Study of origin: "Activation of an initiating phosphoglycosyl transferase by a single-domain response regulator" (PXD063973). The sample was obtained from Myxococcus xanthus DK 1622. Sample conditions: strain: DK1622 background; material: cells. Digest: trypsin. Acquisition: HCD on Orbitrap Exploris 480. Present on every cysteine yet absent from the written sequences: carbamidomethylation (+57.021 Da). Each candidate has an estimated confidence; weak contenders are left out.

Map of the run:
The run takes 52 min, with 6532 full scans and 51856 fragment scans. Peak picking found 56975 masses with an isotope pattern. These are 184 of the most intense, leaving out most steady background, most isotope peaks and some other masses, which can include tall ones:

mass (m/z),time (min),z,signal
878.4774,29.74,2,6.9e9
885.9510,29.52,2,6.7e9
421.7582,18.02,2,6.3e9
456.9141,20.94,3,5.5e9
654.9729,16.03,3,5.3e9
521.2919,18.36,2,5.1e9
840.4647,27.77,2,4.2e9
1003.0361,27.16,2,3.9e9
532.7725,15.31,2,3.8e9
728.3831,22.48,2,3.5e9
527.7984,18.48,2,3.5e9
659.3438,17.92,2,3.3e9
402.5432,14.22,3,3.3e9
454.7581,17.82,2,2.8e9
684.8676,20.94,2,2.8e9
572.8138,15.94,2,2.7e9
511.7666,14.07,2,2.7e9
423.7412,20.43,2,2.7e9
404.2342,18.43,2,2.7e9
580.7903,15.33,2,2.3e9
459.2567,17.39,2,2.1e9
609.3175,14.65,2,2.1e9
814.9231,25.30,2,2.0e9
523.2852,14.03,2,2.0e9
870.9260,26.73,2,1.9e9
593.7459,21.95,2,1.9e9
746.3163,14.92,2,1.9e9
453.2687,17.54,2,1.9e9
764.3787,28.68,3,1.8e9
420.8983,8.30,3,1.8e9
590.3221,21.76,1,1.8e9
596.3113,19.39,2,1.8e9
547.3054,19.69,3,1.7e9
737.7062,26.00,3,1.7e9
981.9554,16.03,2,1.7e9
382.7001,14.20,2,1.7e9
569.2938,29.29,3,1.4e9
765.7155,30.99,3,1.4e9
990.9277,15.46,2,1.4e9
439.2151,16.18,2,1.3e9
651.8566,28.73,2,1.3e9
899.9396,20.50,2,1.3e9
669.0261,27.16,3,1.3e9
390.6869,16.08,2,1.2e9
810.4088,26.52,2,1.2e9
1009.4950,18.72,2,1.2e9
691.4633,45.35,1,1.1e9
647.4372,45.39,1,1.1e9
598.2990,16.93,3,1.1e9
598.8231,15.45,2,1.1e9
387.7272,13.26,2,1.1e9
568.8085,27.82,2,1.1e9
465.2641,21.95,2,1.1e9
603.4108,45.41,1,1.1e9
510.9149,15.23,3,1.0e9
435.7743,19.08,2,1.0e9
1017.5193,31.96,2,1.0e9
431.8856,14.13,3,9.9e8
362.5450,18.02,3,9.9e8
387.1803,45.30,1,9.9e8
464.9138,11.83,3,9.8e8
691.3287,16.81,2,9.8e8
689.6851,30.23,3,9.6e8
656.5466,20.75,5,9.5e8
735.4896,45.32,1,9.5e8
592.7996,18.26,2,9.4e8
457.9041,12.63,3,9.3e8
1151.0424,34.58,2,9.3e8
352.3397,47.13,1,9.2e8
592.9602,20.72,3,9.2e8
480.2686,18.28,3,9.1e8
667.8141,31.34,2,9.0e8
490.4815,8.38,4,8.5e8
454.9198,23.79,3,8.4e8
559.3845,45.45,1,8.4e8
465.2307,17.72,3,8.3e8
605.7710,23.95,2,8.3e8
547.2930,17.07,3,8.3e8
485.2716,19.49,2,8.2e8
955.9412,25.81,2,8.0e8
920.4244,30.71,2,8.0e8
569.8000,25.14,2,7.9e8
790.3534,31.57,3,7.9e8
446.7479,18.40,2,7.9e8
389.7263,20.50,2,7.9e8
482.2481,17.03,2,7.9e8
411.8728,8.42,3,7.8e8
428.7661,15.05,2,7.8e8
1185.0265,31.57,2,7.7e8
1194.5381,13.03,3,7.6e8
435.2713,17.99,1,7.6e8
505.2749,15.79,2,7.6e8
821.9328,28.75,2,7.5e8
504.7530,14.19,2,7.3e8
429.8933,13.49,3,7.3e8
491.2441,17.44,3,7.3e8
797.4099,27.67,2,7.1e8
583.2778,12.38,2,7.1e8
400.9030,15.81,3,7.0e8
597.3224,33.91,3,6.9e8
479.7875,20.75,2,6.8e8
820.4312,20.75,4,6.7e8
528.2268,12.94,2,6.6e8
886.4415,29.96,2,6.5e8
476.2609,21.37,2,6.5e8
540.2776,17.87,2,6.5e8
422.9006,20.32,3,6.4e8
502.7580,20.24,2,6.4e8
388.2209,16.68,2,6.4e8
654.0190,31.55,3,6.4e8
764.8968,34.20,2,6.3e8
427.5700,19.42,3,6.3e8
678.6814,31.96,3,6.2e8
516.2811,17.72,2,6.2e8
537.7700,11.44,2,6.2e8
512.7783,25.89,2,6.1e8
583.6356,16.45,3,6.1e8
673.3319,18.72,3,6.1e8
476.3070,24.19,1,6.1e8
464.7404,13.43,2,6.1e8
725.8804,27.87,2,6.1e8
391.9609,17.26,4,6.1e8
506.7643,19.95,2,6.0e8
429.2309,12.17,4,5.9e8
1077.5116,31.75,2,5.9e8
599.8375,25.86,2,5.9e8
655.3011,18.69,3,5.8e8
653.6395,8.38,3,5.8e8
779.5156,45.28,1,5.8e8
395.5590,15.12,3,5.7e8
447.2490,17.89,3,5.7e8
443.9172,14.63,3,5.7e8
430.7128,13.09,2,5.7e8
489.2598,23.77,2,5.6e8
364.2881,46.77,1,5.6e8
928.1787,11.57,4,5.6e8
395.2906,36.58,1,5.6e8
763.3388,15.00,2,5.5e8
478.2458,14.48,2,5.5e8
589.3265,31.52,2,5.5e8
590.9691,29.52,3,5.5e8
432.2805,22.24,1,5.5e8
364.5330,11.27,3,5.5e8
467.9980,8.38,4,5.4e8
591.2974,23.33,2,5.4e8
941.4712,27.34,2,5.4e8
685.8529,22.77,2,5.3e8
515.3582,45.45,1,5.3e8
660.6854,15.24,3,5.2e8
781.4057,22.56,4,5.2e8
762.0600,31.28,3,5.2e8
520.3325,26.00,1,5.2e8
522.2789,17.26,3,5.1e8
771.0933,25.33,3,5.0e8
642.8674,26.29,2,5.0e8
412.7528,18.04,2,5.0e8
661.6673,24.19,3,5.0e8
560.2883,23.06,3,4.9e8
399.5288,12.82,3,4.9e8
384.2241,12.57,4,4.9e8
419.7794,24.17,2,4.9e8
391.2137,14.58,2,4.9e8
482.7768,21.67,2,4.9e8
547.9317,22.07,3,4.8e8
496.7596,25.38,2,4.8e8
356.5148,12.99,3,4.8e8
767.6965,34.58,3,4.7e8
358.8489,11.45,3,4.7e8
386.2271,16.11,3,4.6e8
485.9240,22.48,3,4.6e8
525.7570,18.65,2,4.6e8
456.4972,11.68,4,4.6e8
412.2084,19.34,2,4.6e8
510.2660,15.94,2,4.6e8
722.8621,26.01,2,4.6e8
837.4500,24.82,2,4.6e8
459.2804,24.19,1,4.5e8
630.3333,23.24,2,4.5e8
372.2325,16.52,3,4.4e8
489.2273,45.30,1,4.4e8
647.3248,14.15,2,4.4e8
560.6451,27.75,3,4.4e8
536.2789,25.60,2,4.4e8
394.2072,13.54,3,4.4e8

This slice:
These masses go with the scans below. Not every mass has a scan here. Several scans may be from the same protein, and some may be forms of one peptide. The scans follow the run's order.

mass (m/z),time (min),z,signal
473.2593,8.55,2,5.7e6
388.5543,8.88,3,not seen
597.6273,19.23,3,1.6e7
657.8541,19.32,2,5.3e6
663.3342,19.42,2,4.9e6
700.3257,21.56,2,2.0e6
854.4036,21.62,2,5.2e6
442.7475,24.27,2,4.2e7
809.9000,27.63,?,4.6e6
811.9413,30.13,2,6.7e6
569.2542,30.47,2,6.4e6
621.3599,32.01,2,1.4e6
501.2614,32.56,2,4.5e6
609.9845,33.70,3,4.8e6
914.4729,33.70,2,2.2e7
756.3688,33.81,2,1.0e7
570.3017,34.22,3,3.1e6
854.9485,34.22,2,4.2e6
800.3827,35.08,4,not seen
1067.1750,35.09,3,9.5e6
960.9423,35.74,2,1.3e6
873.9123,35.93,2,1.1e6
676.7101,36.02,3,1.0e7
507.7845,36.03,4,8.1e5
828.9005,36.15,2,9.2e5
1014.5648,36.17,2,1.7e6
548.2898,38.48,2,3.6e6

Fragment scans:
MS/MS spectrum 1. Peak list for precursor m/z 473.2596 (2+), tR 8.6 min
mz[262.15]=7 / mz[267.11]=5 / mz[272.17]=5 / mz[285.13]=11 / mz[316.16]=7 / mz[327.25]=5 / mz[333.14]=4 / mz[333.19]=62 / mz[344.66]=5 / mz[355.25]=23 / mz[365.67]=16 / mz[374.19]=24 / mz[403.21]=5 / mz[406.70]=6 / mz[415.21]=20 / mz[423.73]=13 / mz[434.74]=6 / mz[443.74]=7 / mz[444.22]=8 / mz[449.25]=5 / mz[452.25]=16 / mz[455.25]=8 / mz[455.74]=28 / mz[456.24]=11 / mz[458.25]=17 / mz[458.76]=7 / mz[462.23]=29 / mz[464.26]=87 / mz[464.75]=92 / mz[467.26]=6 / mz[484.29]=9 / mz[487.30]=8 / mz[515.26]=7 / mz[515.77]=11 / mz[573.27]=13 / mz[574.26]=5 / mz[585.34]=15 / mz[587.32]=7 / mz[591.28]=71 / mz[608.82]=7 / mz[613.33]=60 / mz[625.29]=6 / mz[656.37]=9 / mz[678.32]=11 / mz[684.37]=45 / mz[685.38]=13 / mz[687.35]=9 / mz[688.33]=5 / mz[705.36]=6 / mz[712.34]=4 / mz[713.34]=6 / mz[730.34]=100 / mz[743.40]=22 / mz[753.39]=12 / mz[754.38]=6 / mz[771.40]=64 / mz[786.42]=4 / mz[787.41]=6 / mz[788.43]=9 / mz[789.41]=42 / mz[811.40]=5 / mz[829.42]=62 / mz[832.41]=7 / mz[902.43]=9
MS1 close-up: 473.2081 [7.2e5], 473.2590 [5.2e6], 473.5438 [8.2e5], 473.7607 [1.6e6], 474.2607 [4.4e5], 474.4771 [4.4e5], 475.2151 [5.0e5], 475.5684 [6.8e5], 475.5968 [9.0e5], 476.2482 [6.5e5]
Identified fragments: 262.15 -> y2, 333.19 -> y3, 462.23 -> y4, 484.29 -> b4, 613.33 -> b5, 684.37 -> b6, 771.40 -> b7, 316.16 -> y3-NH3, 444.22 -> y4-H2O, 467.26 -> b4-NH3, 753.39 -> b7-H2O, 585.34 -> a5, 656.37 -> a6, 743.40 -> a7, 464.26 -> parent-H2O++, 464.75 -> parent-NH3++
Hits:
  DLVREASR - 0.40
From: Cation-binding protein, hemerythrin HHE family (MXAN_0494, Q1DF09), if the peptide is right
Likely interfering peptide: TTSVKDEAIANNR, 3+, precursor 473.58. Ions: 403.21 -> y3, 587.32 -> y5, 787.41 -> y7, 832.41 -> b8, 902.43 -> y8

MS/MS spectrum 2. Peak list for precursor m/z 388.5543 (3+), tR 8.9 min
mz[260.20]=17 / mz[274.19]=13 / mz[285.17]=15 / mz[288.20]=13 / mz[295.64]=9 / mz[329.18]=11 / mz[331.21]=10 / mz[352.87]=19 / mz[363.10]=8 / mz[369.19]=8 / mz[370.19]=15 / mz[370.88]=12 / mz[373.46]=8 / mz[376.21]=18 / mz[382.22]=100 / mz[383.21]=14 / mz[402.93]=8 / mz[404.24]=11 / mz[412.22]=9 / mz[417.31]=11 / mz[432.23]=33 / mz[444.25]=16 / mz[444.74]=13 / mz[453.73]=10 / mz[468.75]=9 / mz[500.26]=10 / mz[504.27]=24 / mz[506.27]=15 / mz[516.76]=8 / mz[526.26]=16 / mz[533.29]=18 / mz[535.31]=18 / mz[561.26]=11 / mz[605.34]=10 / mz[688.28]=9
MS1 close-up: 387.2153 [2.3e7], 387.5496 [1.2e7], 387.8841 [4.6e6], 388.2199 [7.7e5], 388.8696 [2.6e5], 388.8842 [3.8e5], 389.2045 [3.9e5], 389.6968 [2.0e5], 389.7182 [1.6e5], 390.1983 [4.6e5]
Identified fragments: no assignments
Hits: none found

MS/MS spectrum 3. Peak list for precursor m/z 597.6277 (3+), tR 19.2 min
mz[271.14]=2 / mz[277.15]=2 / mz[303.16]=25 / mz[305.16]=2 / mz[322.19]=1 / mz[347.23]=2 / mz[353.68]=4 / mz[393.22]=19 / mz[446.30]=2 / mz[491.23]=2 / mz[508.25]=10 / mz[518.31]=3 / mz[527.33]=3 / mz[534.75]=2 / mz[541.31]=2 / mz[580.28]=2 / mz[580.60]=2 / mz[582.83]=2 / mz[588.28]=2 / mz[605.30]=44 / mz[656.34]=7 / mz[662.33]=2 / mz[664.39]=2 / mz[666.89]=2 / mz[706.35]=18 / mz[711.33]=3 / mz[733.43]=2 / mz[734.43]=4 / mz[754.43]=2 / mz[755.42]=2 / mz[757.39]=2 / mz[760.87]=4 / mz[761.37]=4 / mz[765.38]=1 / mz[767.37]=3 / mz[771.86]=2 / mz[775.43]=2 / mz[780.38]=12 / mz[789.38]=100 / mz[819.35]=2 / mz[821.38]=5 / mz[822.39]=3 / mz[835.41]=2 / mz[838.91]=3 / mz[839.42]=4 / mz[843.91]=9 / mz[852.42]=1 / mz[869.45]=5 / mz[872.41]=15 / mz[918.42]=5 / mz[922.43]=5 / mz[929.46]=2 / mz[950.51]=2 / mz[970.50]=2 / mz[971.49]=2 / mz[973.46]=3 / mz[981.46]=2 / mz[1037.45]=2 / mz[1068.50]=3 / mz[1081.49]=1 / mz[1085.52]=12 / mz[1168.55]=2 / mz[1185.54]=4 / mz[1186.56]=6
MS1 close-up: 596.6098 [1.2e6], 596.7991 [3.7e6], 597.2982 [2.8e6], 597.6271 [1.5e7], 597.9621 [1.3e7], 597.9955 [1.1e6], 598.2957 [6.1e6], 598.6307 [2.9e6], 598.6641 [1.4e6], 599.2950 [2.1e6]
Identified fragments: 322.19 -> y2, 393.22 -> y3, 508.25 -> y4, 605.30 -> y5, 303.16 -> y5++, 706.35 -> y6, 353.68 -> y6++, 821.38 -> y7, 922.43 -> y8, 1037.45 -> y9, 711.33 -> y12++, 760.87 -> y13++, 789.38 -> y14++, 838.91 -> y15++, 271.14 -> b3, 754.43 -> b7, 869.45 -> b8, 970.50 -> b9, 1085.52 -> b10, 305.16 -> y2-NH3, 588.28 -> y5-NH3, 780.38 -> y14-H2O++, 852.42 -> b8-NH3, 1068.50 -> b10-NH3, 534.75 -> b10-NH3++, 1168.55 -> b11-H2O, 761.37 -> y13++ isotope, 839.42 -> y15++ isotope, 971.49 -> b9 isotope
Hits:
  NVGVRVEDTDTPDAFR - 0.99
From: Large ribosomal subunit assembly factor BipA (typA, Q1D6Z7)

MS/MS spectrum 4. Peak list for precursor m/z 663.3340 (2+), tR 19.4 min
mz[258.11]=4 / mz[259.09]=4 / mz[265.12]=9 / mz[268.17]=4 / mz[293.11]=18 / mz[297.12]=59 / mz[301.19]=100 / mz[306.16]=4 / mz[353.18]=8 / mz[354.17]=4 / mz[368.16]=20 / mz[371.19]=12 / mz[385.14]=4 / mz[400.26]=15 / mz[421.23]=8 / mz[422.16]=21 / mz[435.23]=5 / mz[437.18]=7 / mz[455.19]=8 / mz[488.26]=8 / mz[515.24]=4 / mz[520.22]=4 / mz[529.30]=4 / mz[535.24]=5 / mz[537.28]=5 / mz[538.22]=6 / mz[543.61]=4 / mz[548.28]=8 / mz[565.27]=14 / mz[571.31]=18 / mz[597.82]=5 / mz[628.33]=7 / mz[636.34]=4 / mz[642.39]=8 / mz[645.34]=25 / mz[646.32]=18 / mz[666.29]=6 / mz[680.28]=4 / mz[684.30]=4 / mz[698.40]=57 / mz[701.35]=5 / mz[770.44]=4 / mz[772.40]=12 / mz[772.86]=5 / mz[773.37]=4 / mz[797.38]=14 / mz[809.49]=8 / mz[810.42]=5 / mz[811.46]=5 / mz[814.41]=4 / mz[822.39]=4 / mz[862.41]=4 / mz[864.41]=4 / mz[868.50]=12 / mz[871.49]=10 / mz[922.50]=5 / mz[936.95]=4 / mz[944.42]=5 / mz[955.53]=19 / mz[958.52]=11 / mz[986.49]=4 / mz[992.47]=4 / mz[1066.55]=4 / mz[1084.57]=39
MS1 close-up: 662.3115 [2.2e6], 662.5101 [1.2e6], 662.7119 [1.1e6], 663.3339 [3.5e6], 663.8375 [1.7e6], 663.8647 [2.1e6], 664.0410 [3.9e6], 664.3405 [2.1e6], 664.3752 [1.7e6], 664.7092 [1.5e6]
Identified fragments: 301.19 -> y3, 400.26 -> y4, 529.30 -> y5, 642.39 -> y6, 770.44 -> y7, 871.49 -> y8, 958.52 -> y9, 297.12 -> b3, 368.16 -> b4, 455.19 -> b5, 684.30 -> b7, 797.38 -> b8, 437.18 -> b5-H2O, 538.22 -> b6-H2O, 666.29 -> b7-H2O
Hits:
  (-17.03)-QGQASTQLEVPGK - 0.90
From: Large ribosomal subunit assembly factor BipA (typA, Q1D6Z7)
Likely interfering peptide: LQESGLPLGQQR, 2+, precursor 663.36. Ions: 371.19 -> b3, 488.26 -> y4, 515.24 -> b5, 628.33 -> b6, 698.40 -> y6, 868.50 -> y8, 955.53 -> y9, 1084.57 -> y10

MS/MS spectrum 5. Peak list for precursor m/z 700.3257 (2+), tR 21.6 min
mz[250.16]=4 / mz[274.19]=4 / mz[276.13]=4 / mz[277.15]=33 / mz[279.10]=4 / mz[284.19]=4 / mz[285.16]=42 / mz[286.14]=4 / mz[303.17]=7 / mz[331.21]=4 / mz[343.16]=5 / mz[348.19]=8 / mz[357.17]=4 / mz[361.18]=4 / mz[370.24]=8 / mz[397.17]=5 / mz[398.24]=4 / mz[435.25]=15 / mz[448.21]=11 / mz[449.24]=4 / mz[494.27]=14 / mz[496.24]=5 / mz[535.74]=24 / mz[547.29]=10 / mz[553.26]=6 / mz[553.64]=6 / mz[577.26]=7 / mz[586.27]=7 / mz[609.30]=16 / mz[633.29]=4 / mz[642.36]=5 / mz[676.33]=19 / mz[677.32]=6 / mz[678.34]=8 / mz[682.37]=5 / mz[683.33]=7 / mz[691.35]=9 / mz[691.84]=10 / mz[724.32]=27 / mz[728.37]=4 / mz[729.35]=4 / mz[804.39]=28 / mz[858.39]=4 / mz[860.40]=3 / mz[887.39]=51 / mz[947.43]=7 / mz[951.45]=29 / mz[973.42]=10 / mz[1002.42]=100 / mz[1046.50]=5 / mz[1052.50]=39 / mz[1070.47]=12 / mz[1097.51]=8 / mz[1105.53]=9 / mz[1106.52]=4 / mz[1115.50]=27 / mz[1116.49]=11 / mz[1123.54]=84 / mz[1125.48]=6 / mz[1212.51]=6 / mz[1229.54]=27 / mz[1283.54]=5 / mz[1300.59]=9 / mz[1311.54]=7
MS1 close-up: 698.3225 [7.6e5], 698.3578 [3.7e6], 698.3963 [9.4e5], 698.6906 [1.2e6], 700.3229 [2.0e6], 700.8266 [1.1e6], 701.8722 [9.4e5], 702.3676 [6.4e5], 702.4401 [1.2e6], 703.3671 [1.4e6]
Identified fragments: 331.21 -> y3, 494.27 -> y4, 609.30 -> y5, 724.32 -> y6, 887.39 -> y7, 1002.42 -> y8, 1115.50 -> y9, 1229.54 -> y10, 1300.59 -> y11, 285.16 -> b3, 398.24 -> b4, 676.33 -> b6, 1212.51 -> y10-NH3, 1283.54 -> y11-NH3, 496.24 -> b5-NH3, 370.24 -> a4, 279.10 -> int. DY
Hits:
  VANLDYDDYVGR - 0.99
From: Large ribosomal subunit assembly factor BipA (typA, Q1D6Z7)

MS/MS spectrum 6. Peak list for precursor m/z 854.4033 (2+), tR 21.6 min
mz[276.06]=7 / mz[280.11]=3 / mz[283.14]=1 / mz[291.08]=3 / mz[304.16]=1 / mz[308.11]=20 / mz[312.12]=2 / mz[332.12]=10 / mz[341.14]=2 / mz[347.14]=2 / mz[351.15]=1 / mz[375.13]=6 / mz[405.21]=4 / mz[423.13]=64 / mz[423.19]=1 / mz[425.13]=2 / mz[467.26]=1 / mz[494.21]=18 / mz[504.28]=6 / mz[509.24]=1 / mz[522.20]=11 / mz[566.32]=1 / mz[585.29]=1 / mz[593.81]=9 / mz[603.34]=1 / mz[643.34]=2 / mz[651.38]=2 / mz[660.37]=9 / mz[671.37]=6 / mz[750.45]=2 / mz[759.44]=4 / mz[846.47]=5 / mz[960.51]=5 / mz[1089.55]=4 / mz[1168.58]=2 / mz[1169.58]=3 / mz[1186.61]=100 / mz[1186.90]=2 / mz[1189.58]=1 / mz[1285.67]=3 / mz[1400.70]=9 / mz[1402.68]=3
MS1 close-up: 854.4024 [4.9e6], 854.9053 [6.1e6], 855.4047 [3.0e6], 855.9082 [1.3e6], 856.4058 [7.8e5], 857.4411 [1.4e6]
Identified fragments: 304.16 -> y2, 405.21 -> y3, 504.28 -> y4, 603.34 -> y5, 660.37 -> y6, 759.44 -> y7, 846.47 -> y8, 960.51 -> y9, 1089.55 -> y10, 1186.61 -> y11, 593.81 -> y11++, 1285.67 -> y12, 643.34 -> y12++, 1400.70 -> y13, 308.11 -> b2, 423.13 -> b3, 522.20 -> b4, 1169.58 -> y11-NH3, 585.29 -> y11-NH3++, 280.11 -> a2, 494.21 -> a4, 276.06 -> int. CD, 341.14 -> int. PEN, 375.13 -> int. CDV
Hits:
  FCDVPENSVGVVTER - 0.99
From: Large ribosomal subunit assembly factor BipA (typA, Q1D6Z7)

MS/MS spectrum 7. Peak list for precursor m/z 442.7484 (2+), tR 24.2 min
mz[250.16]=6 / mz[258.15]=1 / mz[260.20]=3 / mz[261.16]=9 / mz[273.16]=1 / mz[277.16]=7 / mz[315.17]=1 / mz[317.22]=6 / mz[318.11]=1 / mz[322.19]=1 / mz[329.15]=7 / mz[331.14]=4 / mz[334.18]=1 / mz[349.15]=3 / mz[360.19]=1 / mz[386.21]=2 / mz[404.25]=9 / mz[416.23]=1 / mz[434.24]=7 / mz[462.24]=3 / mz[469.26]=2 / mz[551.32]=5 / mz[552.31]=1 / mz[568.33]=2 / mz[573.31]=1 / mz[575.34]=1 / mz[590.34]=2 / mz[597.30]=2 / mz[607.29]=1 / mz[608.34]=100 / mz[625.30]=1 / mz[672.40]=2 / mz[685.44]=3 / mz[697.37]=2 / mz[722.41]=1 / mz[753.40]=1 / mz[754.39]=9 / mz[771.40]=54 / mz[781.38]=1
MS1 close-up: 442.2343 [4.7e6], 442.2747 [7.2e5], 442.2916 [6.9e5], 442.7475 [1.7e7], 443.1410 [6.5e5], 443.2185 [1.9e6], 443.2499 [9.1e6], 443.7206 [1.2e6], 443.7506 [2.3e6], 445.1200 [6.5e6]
Identified fragments: 260.20 -> y2, 317.22 -> y3, 404.25 -> y4, 551.32 -> y5, 608.34 -> y6, 771.40 -> y7, 386.21 -> y7++, 277.16 -> b2, 334.18 -> b3, 625.30 -> b6, 590.34 -> y6-H2O, 753.40 -> y7-H2O, 607.29 -> b6-H2O, 597.30 -> a6, 258.15 -> int. SGL, 349.15 -> int. GFSG
Hits:
  LYGFSGLK - 0.99
From: Large ribosomal subunit assembly factor BipA (typA, Q1D6Z7)
Likely interfering peptide: MGEVFFR, 2+, precursor 443.22. Ions: 318.11 -> b3, 322.19 -> y2, 469.26 -> y3, 568.33 -> y4, 697.37 -> y5, 754.39 -> y6

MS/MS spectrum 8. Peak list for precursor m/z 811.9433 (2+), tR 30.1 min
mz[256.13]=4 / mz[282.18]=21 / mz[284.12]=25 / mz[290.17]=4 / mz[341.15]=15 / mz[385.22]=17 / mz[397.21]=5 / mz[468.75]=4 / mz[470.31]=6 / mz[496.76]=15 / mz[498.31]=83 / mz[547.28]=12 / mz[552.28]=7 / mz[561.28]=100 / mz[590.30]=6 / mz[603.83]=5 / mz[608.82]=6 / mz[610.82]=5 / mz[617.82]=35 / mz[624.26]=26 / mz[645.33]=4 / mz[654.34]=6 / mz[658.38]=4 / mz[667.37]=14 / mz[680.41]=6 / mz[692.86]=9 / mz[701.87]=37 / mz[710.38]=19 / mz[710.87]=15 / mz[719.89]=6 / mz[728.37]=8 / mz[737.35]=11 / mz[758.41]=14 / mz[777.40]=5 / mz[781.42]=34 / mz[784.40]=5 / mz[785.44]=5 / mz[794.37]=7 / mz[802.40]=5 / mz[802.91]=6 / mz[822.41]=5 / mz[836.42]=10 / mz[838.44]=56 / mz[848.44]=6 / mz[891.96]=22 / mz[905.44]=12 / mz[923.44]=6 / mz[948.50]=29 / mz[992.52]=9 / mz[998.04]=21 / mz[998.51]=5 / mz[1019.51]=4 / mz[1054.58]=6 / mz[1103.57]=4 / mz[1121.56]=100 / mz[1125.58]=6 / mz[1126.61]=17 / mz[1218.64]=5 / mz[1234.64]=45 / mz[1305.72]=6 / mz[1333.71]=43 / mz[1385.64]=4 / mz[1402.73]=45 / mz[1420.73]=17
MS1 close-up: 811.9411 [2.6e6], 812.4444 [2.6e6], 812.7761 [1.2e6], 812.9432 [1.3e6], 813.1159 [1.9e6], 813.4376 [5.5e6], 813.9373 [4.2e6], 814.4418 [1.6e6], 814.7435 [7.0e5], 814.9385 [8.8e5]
Identified fragments: 290.17 -> y3, 785.44 -> y8, 1125.58 -> y12, 385.22 -> b3, 498.31 -> b4, 710.38 -> b6, 781.42 -> b7, 838.44 -> b8, 992.52 -> b10, 496.76 -> b10++, 1121.56 -> b11, 561.28 -> b11++, 1234.64 -> b12, 617.82 -> b12++, 1333.71 -> b13, 1420.73 -> b14, 710.87 -> b14++, 552.28 -> b11-H2O++, 608.82 -> b12-H2O++, 1402.73 -> b14-H2O, 701.87 -> b14-H2O++, 758.41 -> b15-H2O++, 470.31 -> a4, 1305.72 -> a13, 284.12 -> int. PDA, 341.15 -> int. PDAG, 397.21 -> int. IPDA
Hits:
  RVEIPDAGPGEIVSIA - 0.99
From: Large ribosomal subunit assembly factor BipA (typA, Q1D6Z7)

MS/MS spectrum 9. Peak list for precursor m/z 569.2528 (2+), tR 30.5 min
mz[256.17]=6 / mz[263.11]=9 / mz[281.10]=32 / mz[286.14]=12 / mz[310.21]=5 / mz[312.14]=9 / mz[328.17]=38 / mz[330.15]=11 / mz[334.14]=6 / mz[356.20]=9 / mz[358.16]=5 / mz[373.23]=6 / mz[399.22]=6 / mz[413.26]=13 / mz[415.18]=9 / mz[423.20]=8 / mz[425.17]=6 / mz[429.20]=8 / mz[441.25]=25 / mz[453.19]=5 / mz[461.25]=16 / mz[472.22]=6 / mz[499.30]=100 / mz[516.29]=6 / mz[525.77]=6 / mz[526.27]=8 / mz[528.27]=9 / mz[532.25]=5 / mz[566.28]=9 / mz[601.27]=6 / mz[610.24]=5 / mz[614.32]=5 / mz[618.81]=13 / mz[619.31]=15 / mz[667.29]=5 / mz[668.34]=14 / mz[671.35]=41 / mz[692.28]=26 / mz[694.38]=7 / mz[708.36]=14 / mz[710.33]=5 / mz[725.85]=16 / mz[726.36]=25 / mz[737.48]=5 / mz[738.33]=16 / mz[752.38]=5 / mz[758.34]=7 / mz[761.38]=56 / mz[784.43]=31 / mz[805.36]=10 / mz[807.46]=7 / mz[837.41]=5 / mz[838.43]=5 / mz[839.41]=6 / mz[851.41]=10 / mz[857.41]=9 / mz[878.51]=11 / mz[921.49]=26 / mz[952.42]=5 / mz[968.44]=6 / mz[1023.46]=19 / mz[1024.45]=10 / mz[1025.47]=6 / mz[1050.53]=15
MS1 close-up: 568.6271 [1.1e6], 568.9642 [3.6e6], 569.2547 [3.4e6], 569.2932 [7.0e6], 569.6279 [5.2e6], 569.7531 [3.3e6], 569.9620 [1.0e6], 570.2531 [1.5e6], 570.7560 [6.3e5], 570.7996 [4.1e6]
Identified fragments: 281.10 -> y2, 610.24 -> y5, 399.22 -> b4, 528.27 -> b5, 857.41 -> b8, 708.36 -> b7-H2O
Hits:
  IAVDEPTMMM - 0.75
From: Large ribosomal subunit assembly factor BipA (typA, Q1D6Z7), if the peptide is right

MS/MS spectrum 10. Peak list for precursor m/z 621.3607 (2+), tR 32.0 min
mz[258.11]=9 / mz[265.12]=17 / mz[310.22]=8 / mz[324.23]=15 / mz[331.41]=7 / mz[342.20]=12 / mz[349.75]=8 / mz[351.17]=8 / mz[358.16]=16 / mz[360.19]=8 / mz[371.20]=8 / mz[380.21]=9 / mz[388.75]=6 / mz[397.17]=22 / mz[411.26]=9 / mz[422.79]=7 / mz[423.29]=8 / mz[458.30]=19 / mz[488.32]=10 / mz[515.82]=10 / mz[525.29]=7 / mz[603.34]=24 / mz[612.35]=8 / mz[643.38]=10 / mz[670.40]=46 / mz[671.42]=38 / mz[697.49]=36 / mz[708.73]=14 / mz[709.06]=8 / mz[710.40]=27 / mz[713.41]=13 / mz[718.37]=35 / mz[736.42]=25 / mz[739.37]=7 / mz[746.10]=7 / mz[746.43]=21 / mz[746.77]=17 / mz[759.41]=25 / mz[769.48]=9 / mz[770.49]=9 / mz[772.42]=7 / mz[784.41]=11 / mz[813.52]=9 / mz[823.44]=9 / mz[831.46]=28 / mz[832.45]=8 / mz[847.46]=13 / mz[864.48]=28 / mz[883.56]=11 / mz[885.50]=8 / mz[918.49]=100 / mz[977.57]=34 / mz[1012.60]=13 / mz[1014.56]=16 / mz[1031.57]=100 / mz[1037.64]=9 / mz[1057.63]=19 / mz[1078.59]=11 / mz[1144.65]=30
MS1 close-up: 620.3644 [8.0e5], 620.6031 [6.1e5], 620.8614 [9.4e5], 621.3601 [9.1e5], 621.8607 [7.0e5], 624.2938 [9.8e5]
Identified fragments: 488.32 -> y4, 603.34 -> y5, 718.37 -> y6, 831.46 -> y7, 918.49 -> y8, 1031.57 -> y9, 1144.65 -> y10, 324.23 -> b3, 411.26 -> b4, 1014.56 -> y9-NH3, 612.35 -> parent-H2O++
Hits:
  PLLSLDDVTLR - 0.99
From: Iron ABC transporter, ATP-binding protein (MXAN_0772, Q1DE85)

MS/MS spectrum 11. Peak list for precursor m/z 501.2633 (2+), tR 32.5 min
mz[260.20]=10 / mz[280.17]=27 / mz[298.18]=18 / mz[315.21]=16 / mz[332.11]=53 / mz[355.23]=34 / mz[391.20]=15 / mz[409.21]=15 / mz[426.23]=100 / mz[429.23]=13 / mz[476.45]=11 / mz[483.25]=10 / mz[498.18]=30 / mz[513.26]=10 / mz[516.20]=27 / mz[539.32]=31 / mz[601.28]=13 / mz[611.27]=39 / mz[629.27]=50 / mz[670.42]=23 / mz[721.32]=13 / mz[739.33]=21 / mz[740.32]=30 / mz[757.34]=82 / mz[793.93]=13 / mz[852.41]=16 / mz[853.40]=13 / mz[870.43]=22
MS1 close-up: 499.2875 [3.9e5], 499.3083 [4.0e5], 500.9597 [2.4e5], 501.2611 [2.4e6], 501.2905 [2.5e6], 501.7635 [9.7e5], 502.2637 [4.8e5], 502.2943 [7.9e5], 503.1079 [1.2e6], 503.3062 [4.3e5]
Identified fragments: 670.42 -> y6, 332.11 -> b3, 516.20 -> b5, 629.27 -> b6, 757.34 -> b7, 870.43 -> b8, 498.18 -> b5-H2O, 611.27 -> b6-H2O, 739.33 -> b7-H2O, 740.32 -> b7-NH3, 852.41 -> b8-H2O, 853.40 -> b8-NH3, 280.17 -> int. PSL-H2O, 298.18 -> int. PSL, 426.23 -> int. PSLQ
Hits:
  SDEPSLQLL - 0.98
From: Large ribosomal subunit assembly factor BipA (typA, Q1D6Z7)

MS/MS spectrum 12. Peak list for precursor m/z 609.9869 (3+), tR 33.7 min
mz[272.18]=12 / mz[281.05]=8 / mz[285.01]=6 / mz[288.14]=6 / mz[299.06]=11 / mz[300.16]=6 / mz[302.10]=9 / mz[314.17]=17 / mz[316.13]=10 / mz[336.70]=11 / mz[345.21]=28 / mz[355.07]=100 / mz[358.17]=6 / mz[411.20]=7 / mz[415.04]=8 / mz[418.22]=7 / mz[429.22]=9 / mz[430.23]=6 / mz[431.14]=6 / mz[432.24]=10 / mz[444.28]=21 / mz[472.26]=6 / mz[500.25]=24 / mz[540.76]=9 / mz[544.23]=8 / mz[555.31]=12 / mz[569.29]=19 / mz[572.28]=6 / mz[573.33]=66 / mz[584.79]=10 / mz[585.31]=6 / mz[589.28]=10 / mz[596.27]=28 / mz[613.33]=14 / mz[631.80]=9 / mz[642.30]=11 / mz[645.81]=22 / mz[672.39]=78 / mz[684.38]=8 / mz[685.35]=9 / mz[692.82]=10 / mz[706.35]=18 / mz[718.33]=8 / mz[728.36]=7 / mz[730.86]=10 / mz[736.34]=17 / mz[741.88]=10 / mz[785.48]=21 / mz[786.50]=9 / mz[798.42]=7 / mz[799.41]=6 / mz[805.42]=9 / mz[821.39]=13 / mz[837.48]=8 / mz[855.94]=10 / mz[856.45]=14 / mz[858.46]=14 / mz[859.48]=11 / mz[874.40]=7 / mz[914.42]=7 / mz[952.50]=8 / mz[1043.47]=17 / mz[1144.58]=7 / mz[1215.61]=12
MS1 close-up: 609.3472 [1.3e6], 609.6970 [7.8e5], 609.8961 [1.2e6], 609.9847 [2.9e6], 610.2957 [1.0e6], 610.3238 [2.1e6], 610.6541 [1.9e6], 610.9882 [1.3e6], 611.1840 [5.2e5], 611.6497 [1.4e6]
Identified fragments: 345.21 -> y3, 444.28 -> y4, 573.33 -> y5, 672.39 -> y6, 336.70 -> y6++, 785.48 -> y7, 1144.58 -> y10, 1215.61 -> y11, 314.17 -> b3, 500.25 -> b4, 613.33 -> b5, 684.38 -> b6, 799.41 -> b7, 914.42 -> b8, 1043.47 -> b9, 555.31 -> y5-H2O, 472.26 -> a4, 302.10 -> int. ADD, 431.14 -> int. ADDE
Hits:
  ALEWIADDELVEVTPK - 0.99
From: Large ribosomal subunit assembly factor BipA (typA, Q1D6Z7)
Likely interfering peptide: NKDFTDRDAQVLGLSTDSEFVHHAWR, 5+, precursor 609.70. Ions: 432.24 -> y3, 569.29 -> y4, 706.35 -> y5, 805.42 -> y6

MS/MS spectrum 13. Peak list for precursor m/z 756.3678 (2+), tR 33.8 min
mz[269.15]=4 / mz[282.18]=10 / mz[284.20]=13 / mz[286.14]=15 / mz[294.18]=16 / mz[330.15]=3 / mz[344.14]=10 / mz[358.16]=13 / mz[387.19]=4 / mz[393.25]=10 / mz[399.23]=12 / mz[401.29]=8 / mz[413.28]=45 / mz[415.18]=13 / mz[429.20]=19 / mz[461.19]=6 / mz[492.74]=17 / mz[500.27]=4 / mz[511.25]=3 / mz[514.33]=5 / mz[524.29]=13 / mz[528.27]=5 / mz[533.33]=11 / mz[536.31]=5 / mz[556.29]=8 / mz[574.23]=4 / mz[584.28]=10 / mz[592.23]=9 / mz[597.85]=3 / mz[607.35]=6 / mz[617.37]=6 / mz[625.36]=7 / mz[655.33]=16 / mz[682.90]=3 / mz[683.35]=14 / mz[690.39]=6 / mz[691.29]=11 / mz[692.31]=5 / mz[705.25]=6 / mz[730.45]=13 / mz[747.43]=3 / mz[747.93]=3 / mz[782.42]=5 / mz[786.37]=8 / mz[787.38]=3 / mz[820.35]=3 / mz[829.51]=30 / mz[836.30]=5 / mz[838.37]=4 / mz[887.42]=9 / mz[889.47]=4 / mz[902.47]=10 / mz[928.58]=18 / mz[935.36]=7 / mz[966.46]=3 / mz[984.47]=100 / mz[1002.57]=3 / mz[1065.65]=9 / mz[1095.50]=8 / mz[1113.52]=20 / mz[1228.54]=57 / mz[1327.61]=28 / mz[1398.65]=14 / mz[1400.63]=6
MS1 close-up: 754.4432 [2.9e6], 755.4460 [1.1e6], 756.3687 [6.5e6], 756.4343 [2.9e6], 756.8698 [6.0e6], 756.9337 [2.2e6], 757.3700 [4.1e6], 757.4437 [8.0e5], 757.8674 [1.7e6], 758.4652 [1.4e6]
Identified fragments: 294.18 -> y2, 393.25 -> y3, 524.29 -> y4, 655.33 -> y5, 786.37 -> y6, 887.42 -> y7, 984.47 -> y8, 492.74 -> y8++, 1113.52 -> y9, 1228.54 -> y10, 1327.61 -> y11, 1398.65 -> y12, 284.20 -> b3, 399.23 -> b4, 528.27 -> b5, 966.46 -> y8-H2O, 1095.50 -> y9-H2O, 500.27 -> a5, 286.14 -> int. AVD, 330.15 -> int. PTM, 344.14 -> int. VDE, 415.18 -> int. AVDE, 461.19 -> int. PTMM, 592.23 -> int. PTMMM
Hits:
  IAVDEPTMMMVFK - 0.99
From: Large ribosomal subunit assembly factor BipA (typA, Q1D6Z7)
Likely interfering peptide: FGLEHVVLTDLIR, 2+, precursor 756.43. Ions: 401.29 -> y3, 584.28 -> b5, 617.37 -> y5, 683.35 -> b6, 730.45 -> y6, 782.42 -> b7, 829.51 -> y7, 928.58 -> y8, 1065.65 -> y9

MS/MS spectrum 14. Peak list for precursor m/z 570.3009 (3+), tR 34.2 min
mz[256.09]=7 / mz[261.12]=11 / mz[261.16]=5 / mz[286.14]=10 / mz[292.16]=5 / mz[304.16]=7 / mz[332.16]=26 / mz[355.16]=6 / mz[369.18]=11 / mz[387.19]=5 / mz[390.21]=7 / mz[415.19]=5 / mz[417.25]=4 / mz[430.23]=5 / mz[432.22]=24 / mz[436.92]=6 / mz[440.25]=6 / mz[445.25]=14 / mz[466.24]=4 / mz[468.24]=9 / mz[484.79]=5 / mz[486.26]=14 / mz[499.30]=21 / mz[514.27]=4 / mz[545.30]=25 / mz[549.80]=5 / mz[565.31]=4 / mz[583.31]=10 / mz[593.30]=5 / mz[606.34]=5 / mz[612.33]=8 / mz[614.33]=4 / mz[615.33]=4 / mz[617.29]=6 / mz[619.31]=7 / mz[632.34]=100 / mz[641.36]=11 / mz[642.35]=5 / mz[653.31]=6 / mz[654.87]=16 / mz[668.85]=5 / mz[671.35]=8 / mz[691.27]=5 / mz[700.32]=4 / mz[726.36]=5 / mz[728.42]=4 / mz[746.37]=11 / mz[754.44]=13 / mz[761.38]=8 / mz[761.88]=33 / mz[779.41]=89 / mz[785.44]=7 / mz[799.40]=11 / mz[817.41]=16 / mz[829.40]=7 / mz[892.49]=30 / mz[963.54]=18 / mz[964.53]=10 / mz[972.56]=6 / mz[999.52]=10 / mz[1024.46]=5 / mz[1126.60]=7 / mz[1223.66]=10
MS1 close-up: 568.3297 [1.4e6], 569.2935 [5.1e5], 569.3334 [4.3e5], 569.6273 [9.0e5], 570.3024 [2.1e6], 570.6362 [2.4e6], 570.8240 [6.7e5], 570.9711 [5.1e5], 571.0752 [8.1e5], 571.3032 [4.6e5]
Identified fragments: 304.16 -> y2, 432.22 -> y3, 545.30 -> y4, 632.34 -> y5, 779.41 -> y6, 390.21 -> y6++, 892.49 -> y7, 963.54 -> y8, 1126.60 -> y9, 1223.66 -> y10, 612.33 -> y10++, 286.14 -> b3, 387.19 -> b4, 486.26 -> b5, 583.31 -> b6, 746.37 -> b7, 817.41 -> b8, 415.19 -> y3-NH3, 614.33 -> y5-H2O, 761.38 -> y6-H2O, 369.18 -> b4-H2O, 468.24 -> b5-H2O, 565.31 -> b6-H2O, 799.40 -> b8-H2O, 261.12 -> int. PY, 332.16 -> int. PYA, 445.25 -> int. PYAL
Hits:
  LGDTVPYALFSIQER - 0.99
From: Large ribosomal subunit assembly factor BipA (typA, Q1D6Z7)
Likely interfering peptide: ILREEIFAPLVGLHVYPDAK, 4+, precursor 570.82. Ions: 430.23 -> y4, 593.30 -> y5, 641.36 -> b5, 972.56 -> b8

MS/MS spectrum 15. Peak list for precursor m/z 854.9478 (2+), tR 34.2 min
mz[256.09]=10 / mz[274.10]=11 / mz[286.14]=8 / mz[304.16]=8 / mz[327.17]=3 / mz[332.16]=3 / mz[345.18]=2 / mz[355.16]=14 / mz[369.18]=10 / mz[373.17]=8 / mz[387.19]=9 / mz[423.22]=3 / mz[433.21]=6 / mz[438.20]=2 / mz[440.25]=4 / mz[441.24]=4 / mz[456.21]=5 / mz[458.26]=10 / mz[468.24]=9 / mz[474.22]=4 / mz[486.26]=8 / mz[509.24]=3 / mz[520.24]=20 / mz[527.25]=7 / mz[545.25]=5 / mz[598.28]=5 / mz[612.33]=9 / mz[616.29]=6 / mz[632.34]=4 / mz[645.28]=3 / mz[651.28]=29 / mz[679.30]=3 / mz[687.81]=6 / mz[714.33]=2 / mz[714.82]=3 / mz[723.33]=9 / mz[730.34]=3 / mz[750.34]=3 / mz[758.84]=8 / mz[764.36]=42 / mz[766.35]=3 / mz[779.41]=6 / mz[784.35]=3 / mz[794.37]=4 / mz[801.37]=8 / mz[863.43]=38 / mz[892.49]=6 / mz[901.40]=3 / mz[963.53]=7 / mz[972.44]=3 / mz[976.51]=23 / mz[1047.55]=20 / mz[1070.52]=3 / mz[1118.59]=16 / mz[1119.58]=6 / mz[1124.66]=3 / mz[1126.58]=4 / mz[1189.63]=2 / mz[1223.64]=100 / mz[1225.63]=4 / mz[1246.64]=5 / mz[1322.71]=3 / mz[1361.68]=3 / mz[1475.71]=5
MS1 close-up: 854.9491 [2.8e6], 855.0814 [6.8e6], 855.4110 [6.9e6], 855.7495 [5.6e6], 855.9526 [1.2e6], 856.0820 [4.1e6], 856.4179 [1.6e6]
Same neutral mass as scan 14, in a different charge state and at about the same time. Shared peaks include that scan's y2, y5, y6, y7, y8, y9, y10 and y10++.
Identified fragments: 304.16 -> y2, 632.34 -> y5, 779.41 -> y6, 892.49 -> y7, 963.53 -> y8, 1126.58 -> y9, 1223.64 -> y10, 612.33 -> y10++, 1322.71 -> y11, 286.14 -> b3, 387.19 -> b4, 486.26 -> b5, 369.18 -> b4-H2O, 468.24 -> b5-H2O, 458.26 -> a5, 256.09 -> int. GDT-H2O, 274.10 -> int. GDT, 332.16 -> int. PYA, 373.17 -> int. GDTV
Hits:
  LGDTVPYALFSIQER - 0.99
From: Large ribosomal subunit assembly factor BipA (typA, Q1D6Z7)

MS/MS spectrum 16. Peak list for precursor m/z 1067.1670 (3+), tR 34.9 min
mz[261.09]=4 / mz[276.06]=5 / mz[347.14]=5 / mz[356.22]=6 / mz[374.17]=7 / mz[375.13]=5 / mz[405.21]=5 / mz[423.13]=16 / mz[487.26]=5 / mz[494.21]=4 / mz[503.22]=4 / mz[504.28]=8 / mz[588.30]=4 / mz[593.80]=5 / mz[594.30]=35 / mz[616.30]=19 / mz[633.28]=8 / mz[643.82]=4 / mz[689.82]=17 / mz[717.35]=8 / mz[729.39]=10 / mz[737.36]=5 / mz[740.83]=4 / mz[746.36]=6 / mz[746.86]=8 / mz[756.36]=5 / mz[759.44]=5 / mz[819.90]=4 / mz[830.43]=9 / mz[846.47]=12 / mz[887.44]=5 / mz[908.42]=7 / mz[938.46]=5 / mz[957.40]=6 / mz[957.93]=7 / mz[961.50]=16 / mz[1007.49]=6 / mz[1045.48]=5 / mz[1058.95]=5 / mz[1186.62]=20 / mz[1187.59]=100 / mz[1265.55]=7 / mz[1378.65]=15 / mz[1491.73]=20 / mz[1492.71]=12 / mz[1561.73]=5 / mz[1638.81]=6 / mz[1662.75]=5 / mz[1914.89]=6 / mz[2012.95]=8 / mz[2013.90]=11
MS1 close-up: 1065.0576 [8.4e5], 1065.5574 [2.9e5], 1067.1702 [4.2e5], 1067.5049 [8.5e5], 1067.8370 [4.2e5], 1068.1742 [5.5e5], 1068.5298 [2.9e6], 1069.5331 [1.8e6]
Against scan 6, the neutral mass is about 1491.69 Da heavier. Recurring here: scan 6's y3, y4, y7 and y8.
Identified fragments: 405.21 -> y3, 504.28 -> y4, 759.44 -> y7, 846.47 -> y8, 961.50 -> y9, 1187.59 -> y11, 594.30 -> y11++, 643.82 -> y12++, 1561.73 -> y14, 908.42 -> b8, 1265.55 -> b11, 633.28 -> b11++, 1378.65 -> b12, 689.82 -> b12++, 1491.73 -> b13, 746.36 -> b13++, 1638.81 -> b14, 819.90 -> b14++, 2012.95 -> b17, 487.26 -> y4-NH3, 737.36 -> b13-H2O++, 261.09 -> int. ME, 276.06 -> int. CD, 356.22 -> int. ELL, 374.17 -> int. MEL, 375.13 -> int. CDV, 423.13 -> int. FCD, 746.86 -> b13++ isotope
Hits:
  EIDGQVHEPMELLFCDVPEN(+0.98)SVGVVTER - 0.90
From: Large ribosomal subunit assembly factor BipA (typA, Q1D6Z7)

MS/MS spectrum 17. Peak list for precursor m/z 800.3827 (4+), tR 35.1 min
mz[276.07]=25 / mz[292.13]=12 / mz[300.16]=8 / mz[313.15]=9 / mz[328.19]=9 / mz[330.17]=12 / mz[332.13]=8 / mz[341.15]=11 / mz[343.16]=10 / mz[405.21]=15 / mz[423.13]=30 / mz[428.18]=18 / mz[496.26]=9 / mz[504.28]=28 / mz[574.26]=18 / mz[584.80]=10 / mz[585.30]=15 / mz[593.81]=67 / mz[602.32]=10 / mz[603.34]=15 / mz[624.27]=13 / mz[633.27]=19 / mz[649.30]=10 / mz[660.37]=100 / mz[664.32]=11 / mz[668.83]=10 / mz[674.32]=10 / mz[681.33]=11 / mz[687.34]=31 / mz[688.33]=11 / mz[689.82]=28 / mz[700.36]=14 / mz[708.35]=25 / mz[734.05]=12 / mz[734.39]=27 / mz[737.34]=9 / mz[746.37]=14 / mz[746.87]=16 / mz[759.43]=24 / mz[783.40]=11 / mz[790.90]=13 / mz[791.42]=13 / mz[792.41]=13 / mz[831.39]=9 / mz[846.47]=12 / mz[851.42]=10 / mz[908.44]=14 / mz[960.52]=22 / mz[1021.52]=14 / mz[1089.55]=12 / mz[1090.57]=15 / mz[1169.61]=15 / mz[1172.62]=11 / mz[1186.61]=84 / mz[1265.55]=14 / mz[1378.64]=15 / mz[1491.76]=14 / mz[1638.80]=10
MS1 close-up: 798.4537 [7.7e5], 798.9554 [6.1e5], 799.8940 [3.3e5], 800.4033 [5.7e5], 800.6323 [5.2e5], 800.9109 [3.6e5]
Relative to scan 16, the neutral mass is about 0.98 Da lighter. Recurring here: that scan's b12, b12++, b13++, b14, y3, y4, y7 and y8. Moved by the same mass, divided by the ion's charge: scan 16's y9 to 960.52, y11 to 1186.61, y11++ to 593.81.
Identified fragments: 405.21 -> y3, 504.28 -> y4, 603.34 -> y5, 660.37 -> y6, 759.43 -> y7, 846.47 -> y8, 960.52 -> y9, 1089.55 -> y10, 1186.61 -> y11, 593.81 -> y11++, 1265.55 -> b11, 633.27 -> b11++, 1378.64 -> b12, 689.82 -> b12++, 746.37 -> b13++, 1638.80 -> b14, 584.80 -> y11-H2O++, 585.30 -> y11-NH3++, 624.27 -> b11-H2O++, 737.34 -> b13-H2O++, 330.17 -> a3, 276.07 -> int. CD, 341.15 -> int. PEN, 423.13 -> int. FCD, 428.18 -> int. PENS, 746.87 -> b13++ isotope
Hits:
  EIDGQVHEPMELLFCDVPENSVGVVTER - 0.90
From: Large ribosomal subunit assembly factor BipA (typA, Q1D6Z7)

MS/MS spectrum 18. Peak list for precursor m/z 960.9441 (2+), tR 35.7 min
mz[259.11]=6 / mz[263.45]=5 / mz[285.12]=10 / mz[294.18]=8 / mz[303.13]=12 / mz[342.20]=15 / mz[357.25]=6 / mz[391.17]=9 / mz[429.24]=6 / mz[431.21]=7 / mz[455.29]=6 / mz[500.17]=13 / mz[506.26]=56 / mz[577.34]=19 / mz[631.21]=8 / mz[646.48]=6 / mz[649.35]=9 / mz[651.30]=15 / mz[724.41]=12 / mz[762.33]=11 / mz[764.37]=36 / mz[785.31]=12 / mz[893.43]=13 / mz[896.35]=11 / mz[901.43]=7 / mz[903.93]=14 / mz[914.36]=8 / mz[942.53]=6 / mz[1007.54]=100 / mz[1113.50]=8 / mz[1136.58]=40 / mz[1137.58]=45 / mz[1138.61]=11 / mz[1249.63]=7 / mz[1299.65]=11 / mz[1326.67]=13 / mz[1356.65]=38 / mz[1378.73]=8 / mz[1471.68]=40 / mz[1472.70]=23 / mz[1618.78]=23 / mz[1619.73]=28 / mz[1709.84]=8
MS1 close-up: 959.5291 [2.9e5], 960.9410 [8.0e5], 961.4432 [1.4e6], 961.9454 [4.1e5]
Identified fragments: 357.25 -> y3, 577.34 -> y5, 724.41 -> y6, 1007.54 -> y8, 1136.58 -> y9, 1299.65 -> y10, 1356.65 -> y11, 1471.68 -> y12, 303.13 -> b3, 785.31 -> b7, 914.36 -> b8, 285.12 -> b3-H2O, 896.35 -> b8-H2O, 431.21 -> int. PWF, 1137.58 -> y9 isotope
Hits:
  SSQFDGYEPWFGYIPK - 0.99
From: Large ribosomal subunit assembly factor BipA (typA, Q1D6Z7)

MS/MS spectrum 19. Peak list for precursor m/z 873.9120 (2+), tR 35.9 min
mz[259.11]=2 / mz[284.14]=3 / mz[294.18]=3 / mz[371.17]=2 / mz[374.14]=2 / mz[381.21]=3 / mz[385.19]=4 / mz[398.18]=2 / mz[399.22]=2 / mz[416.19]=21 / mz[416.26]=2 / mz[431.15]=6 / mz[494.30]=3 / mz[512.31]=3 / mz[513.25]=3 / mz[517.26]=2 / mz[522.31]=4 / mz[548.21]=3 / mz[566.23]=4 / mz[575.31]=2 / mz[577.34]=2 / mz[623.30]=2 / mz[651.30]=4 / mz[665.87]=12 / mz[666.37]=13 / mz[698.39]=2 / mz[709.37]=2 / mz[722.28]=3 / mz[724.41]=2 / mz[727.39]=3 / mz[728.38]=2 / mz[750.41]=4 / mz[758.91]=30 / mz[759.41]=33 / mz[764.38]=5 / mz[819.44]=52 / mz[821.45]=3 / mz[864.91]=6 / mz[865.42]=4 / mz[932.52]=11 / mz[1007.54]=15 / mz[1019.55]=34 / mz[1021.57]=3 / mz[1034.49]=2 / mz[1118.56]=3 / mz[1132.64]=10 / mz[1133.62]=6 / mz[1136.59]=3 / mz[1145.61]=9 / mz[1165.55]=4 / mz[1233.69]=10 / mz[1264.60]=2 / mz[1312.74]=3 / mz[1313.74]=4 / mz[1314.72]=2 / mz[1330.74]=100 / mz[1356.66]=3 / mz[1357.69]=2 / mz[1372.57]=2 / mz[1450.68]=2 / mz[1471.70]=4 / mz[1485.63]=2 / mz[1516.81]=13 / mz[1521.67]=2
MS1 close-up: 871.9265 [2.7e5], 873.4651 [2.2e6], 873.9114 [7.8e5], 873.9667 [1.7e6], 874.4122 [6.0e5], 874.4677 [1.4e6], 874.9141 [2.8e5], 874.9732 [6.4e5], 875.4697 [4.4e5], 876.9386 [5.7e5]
Compared with scan 18, this peptide measures about 174.06 Da lighter. Recurring here: that scan's y5, y6, y8, y9, y11 and y12.
Identified fragments: 577.34 -> y5, 724.41 -> y6, 1007.54 -> y8, 1136.59 -> y9, 1356.66 -> y11, 1471.70 -> y12, 1118.56 -> y9-H2O, 259.11 -> b2-NH3, 374.14 -> b3-NH3, 431.15 -> b4-NH3, 722.28 -> b6-H2O, 1372.57 -> b11-H2O, 1485.63 -> b12-H2O, 864.91 -> parent-H2O++
Hits:
  QFDGYEPWFGYIPK - 0.90
From: Large ribosomal subunit assembly factor BipA (typA, Q1D6Z7)

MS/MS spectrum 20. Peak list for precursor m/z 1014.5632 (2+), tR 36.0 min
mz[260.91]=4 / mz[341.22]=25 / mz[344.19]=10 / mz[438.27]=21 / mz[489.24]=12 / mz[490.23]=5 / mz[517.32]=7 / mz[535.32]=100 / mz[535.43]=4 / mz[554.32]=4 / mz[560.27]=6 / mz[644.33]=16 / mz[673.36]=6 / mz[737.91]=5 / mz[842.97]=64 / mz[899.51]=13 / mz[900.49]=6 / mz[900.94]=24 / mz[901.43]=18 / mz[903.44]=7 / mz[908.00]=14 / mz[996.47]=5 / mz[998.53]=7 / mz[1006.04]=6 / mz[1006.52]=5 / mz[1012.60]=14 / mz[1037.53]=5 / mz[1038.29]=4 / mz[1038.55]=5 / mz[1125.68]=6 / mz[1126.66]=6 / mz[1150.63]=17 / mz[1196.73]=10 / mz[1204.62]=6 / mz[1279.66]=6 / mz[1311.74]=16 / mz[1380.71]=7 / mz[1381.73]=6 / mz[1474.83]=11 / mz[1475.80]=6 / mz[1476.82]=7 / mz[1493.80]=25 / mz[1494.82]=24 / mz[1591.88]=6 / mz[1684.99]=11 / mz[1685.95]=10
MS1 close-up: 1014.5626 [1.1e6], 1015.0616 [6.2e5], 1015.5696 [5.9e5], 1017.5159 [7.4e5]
Identified fragments: 341.22 -> y3, 438.27 -> y4, 535.32 -> y5, 899.51 -> y8, 1012.60 -> y9, 1125.68 -> y10, 1196.73 -> y11, 1311.74 -> y12, 1474.83 -> y13, 737.91 -> y13++, 842.97 -> y15++, 344.19 -> b3, 554.32 -> b5, 903.44 -> b8, 1380.71 -> b12, 1493.80 -> b13, 998.53 -> b9-H2O, 1475.80 -> b13-H2O, 1006.04 -> parent-NH3++, 489.24 -> int. PLYD, 560.27 -> int. PLYDA, 673.36 -> int. PLYDAI
Hits:
  TLEPLYDAIINHIPPPPK - 0.99
From: Large ribosomal subunit assembly factor BipA (typA, Q1D6Z7)

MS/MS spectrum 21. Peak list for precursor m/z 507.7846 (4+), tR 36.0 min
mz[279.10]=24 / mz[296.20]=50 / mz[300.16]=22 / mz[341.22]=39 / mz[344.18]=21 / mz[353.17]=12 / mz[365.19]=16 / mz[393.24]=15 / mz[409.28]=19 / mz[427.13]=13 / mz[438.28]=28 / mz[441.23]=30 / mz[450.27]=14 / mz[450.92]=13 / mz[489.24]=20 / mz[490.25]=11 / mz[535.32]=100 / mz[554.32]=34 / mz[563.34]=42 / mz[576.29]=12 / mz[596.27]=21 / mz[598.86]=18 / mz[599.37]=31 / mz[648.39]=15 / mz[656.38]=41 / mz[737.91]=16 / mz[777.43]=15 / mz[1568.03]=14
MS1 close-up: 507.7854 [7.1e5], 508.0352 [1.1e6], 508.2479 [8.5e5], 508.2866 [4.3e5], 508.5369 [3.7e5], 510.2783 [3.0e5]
Same neutral mass as scan 20, at another charge and at about the same time. Recurring here: that scan's b3, b5, y3, y4, y5 and y13++.
Identified fragments: 341.22 -> y3, 438.28 -> y4, 535.32 -> y5, 393.24 -> y7++, 450.27 -> y8++, 563.34 -> y10++, 598.86 -> y11++, 656.38 -> y12++, 737.91 -> y13++, 344.18 -> b3, 441.23 -> b4, 554.32 -> b5, 279.10 -> int. YD, 300.16 -> int. DAI, 365.19 -> int. INH
Hits:
  TLEPLYDAIINHIPPPPK - 0.99
From: Large ribosomal subunit assembly factor BipA (typA, Q1D6Z7)

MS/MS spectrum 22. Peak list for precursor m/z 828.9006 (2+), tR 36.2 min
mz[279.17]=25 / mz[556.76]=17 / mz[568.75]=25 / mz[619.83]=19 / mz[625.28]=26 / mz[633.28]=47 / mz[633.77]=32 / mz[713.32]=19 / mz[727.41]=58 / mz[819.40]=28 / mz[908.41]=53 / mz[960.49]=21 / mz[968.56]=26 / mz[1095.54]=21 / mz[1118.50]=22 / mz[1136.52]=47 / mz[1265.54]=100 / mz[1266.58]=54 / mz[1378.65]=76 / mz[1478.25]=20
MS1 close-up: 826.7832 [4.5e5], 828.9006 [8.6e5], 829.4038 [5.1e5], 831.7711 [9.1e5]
Relative to scan 17, the neutral mass is about 1541.72 Da lighter. The peaks in common include that scan's b11, b11++ and b12.
Identified fragments: 279.17 -> y2, 908.41 -> b8, 1136.52 -> b10, 568.75 -> b10++, 1265.54 -> b11, 633.28 -> b11++, 1378.65 -> b12, 625.28 -> b6-NH3, 1118.50 -> b10-H2O
Hits:
  EIDGQVHEPMELLF - 0.75
From: Large ribosomal subunit assembly factor BipA (typA, Q1D6Z7), if the peptide is right

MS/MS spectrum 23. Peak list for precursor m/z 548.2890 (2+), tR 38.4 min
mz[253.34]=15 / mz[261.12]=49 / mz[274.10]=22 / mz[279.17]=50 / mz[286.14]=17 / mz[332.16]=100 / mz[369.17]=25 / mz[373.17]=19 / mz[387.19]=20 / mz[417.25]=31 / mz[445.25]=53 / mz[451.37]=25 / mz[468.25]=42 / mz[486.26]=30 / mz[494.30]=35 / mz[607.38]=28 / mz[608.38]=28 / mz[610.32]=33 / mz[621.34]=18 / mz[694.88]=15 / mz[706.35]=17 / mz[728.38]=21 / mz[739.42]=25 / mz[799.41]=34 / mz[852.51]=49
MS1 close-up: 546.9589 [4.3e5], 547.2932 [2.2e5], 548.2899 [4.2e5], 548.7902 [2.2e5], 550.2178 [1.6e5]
Relative to scan 14, this peptide measures about 613.32 Da lighter. The peaks in common include that scan's b3, b4 and b5. Moved by the same mass: scan 14's y7 to 279.17 (y2 here), y10 to 610.32 (y5 here).
Identified fragments: 279.17 -> y2, 610.32 -> y5, 286.14 -> b3, 387.19 -> b4, 486.26 -> b5, 369.17 -> b4-H2O, 468.25 -> b5-H2O, 274.10 -> int. GDT, 332.16 -> int. PYA, 373.17 -> int. GDTV, 445.25 -> int. PYAL
Hits:
  LGDTVPYALF - 0.80
From: Large ribosomal subunit assembly factor BipA (typA, Q1D6Z7), if the peptide is right

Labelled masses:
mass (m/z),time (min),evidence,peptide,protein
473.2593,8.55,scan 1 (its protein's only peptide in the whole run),DLVREASR (only a guess),"Cation-binding protein, hemerythrin HHE family (Q1DF09), if the peptide is right (rests on one peptide)"
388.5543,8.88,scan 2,unlabelled,-
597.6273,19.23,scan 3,NVGVRVEDTDTPDAFR,typA
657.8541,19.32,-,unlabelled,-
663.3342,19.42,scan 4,(-17.03)-QGQASTQLEVPGK,typA
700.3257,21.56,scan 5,VANLDYDDYVGR,typA
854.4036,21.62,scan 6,FCDVPENSVGVVTER,typA
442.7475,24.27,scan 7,LYGFSGLK,typA
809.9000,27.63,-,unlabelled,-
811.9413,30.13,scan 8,RVEIPDAGPGEIVSIA,typA
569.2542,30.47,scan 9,IAVDEPTMMM (uncertain),"typA, if the peptide is right"
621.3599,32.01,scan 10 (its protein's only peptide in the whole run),PLLSLDDVTLR,"Iron ABC transporter, ATP-binding protein (Q1DE85) (rests on one peptide)"
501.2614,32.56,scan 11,SDEPSLQLL,typA
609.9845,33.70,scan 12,ALEWIADDELVEVTPK,typA
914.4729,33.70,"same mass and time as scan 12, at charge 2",ALEWIADDELVEVTPK,typA
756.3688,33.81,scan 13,IAVDEPTMMMVFK,typA
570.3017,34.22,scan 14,LGDTVPYALFSIQER,typA
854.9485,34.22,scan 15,LGDTVPYALFSIQER,typA
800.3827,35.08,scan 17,EIDGQVHEPMELLFCDVPENSVGVVTER,typA
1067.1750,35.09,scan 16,EIDGQVHEPMELLFCDVPEN(+0.98)SVGVVTER,typA
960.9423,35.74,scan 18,SSQFDGYEPWFGYIPK,typA
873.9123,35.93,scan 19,QFDGYEPWFGYIPK,typA
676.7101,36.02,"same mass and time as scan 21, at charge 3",TLEPLYDAIINHIPPPPK,typA
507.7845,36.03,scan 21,TLEPLYDAIINHIPPPPK,typA
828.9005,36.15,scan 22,EIDGQVHEPMELLF (uncertain),"typA, if the peptide is right"
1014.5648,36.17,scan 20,TLEPLYDAIINHIPPPPK,typA
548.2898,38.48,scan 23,LGDTVPYALF (uncertain),"typA, if the peptide is right"

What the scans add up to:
- Scans 3, 4, 5, 6, 7, 8, 11, 12, 13, 14, 15, 16, 17, 18, 19, 20 and 21: 14 peptides of Large ribosomal subunit assembly factor BipA (typA, Q1D6Z7). These scans cover residues 171-222, 256-279, 302-314, 344-359, 393-420, 468-483, 494-508 and 569-584 of its 615 residues. Scans 9, 22 and 23 may belong here too.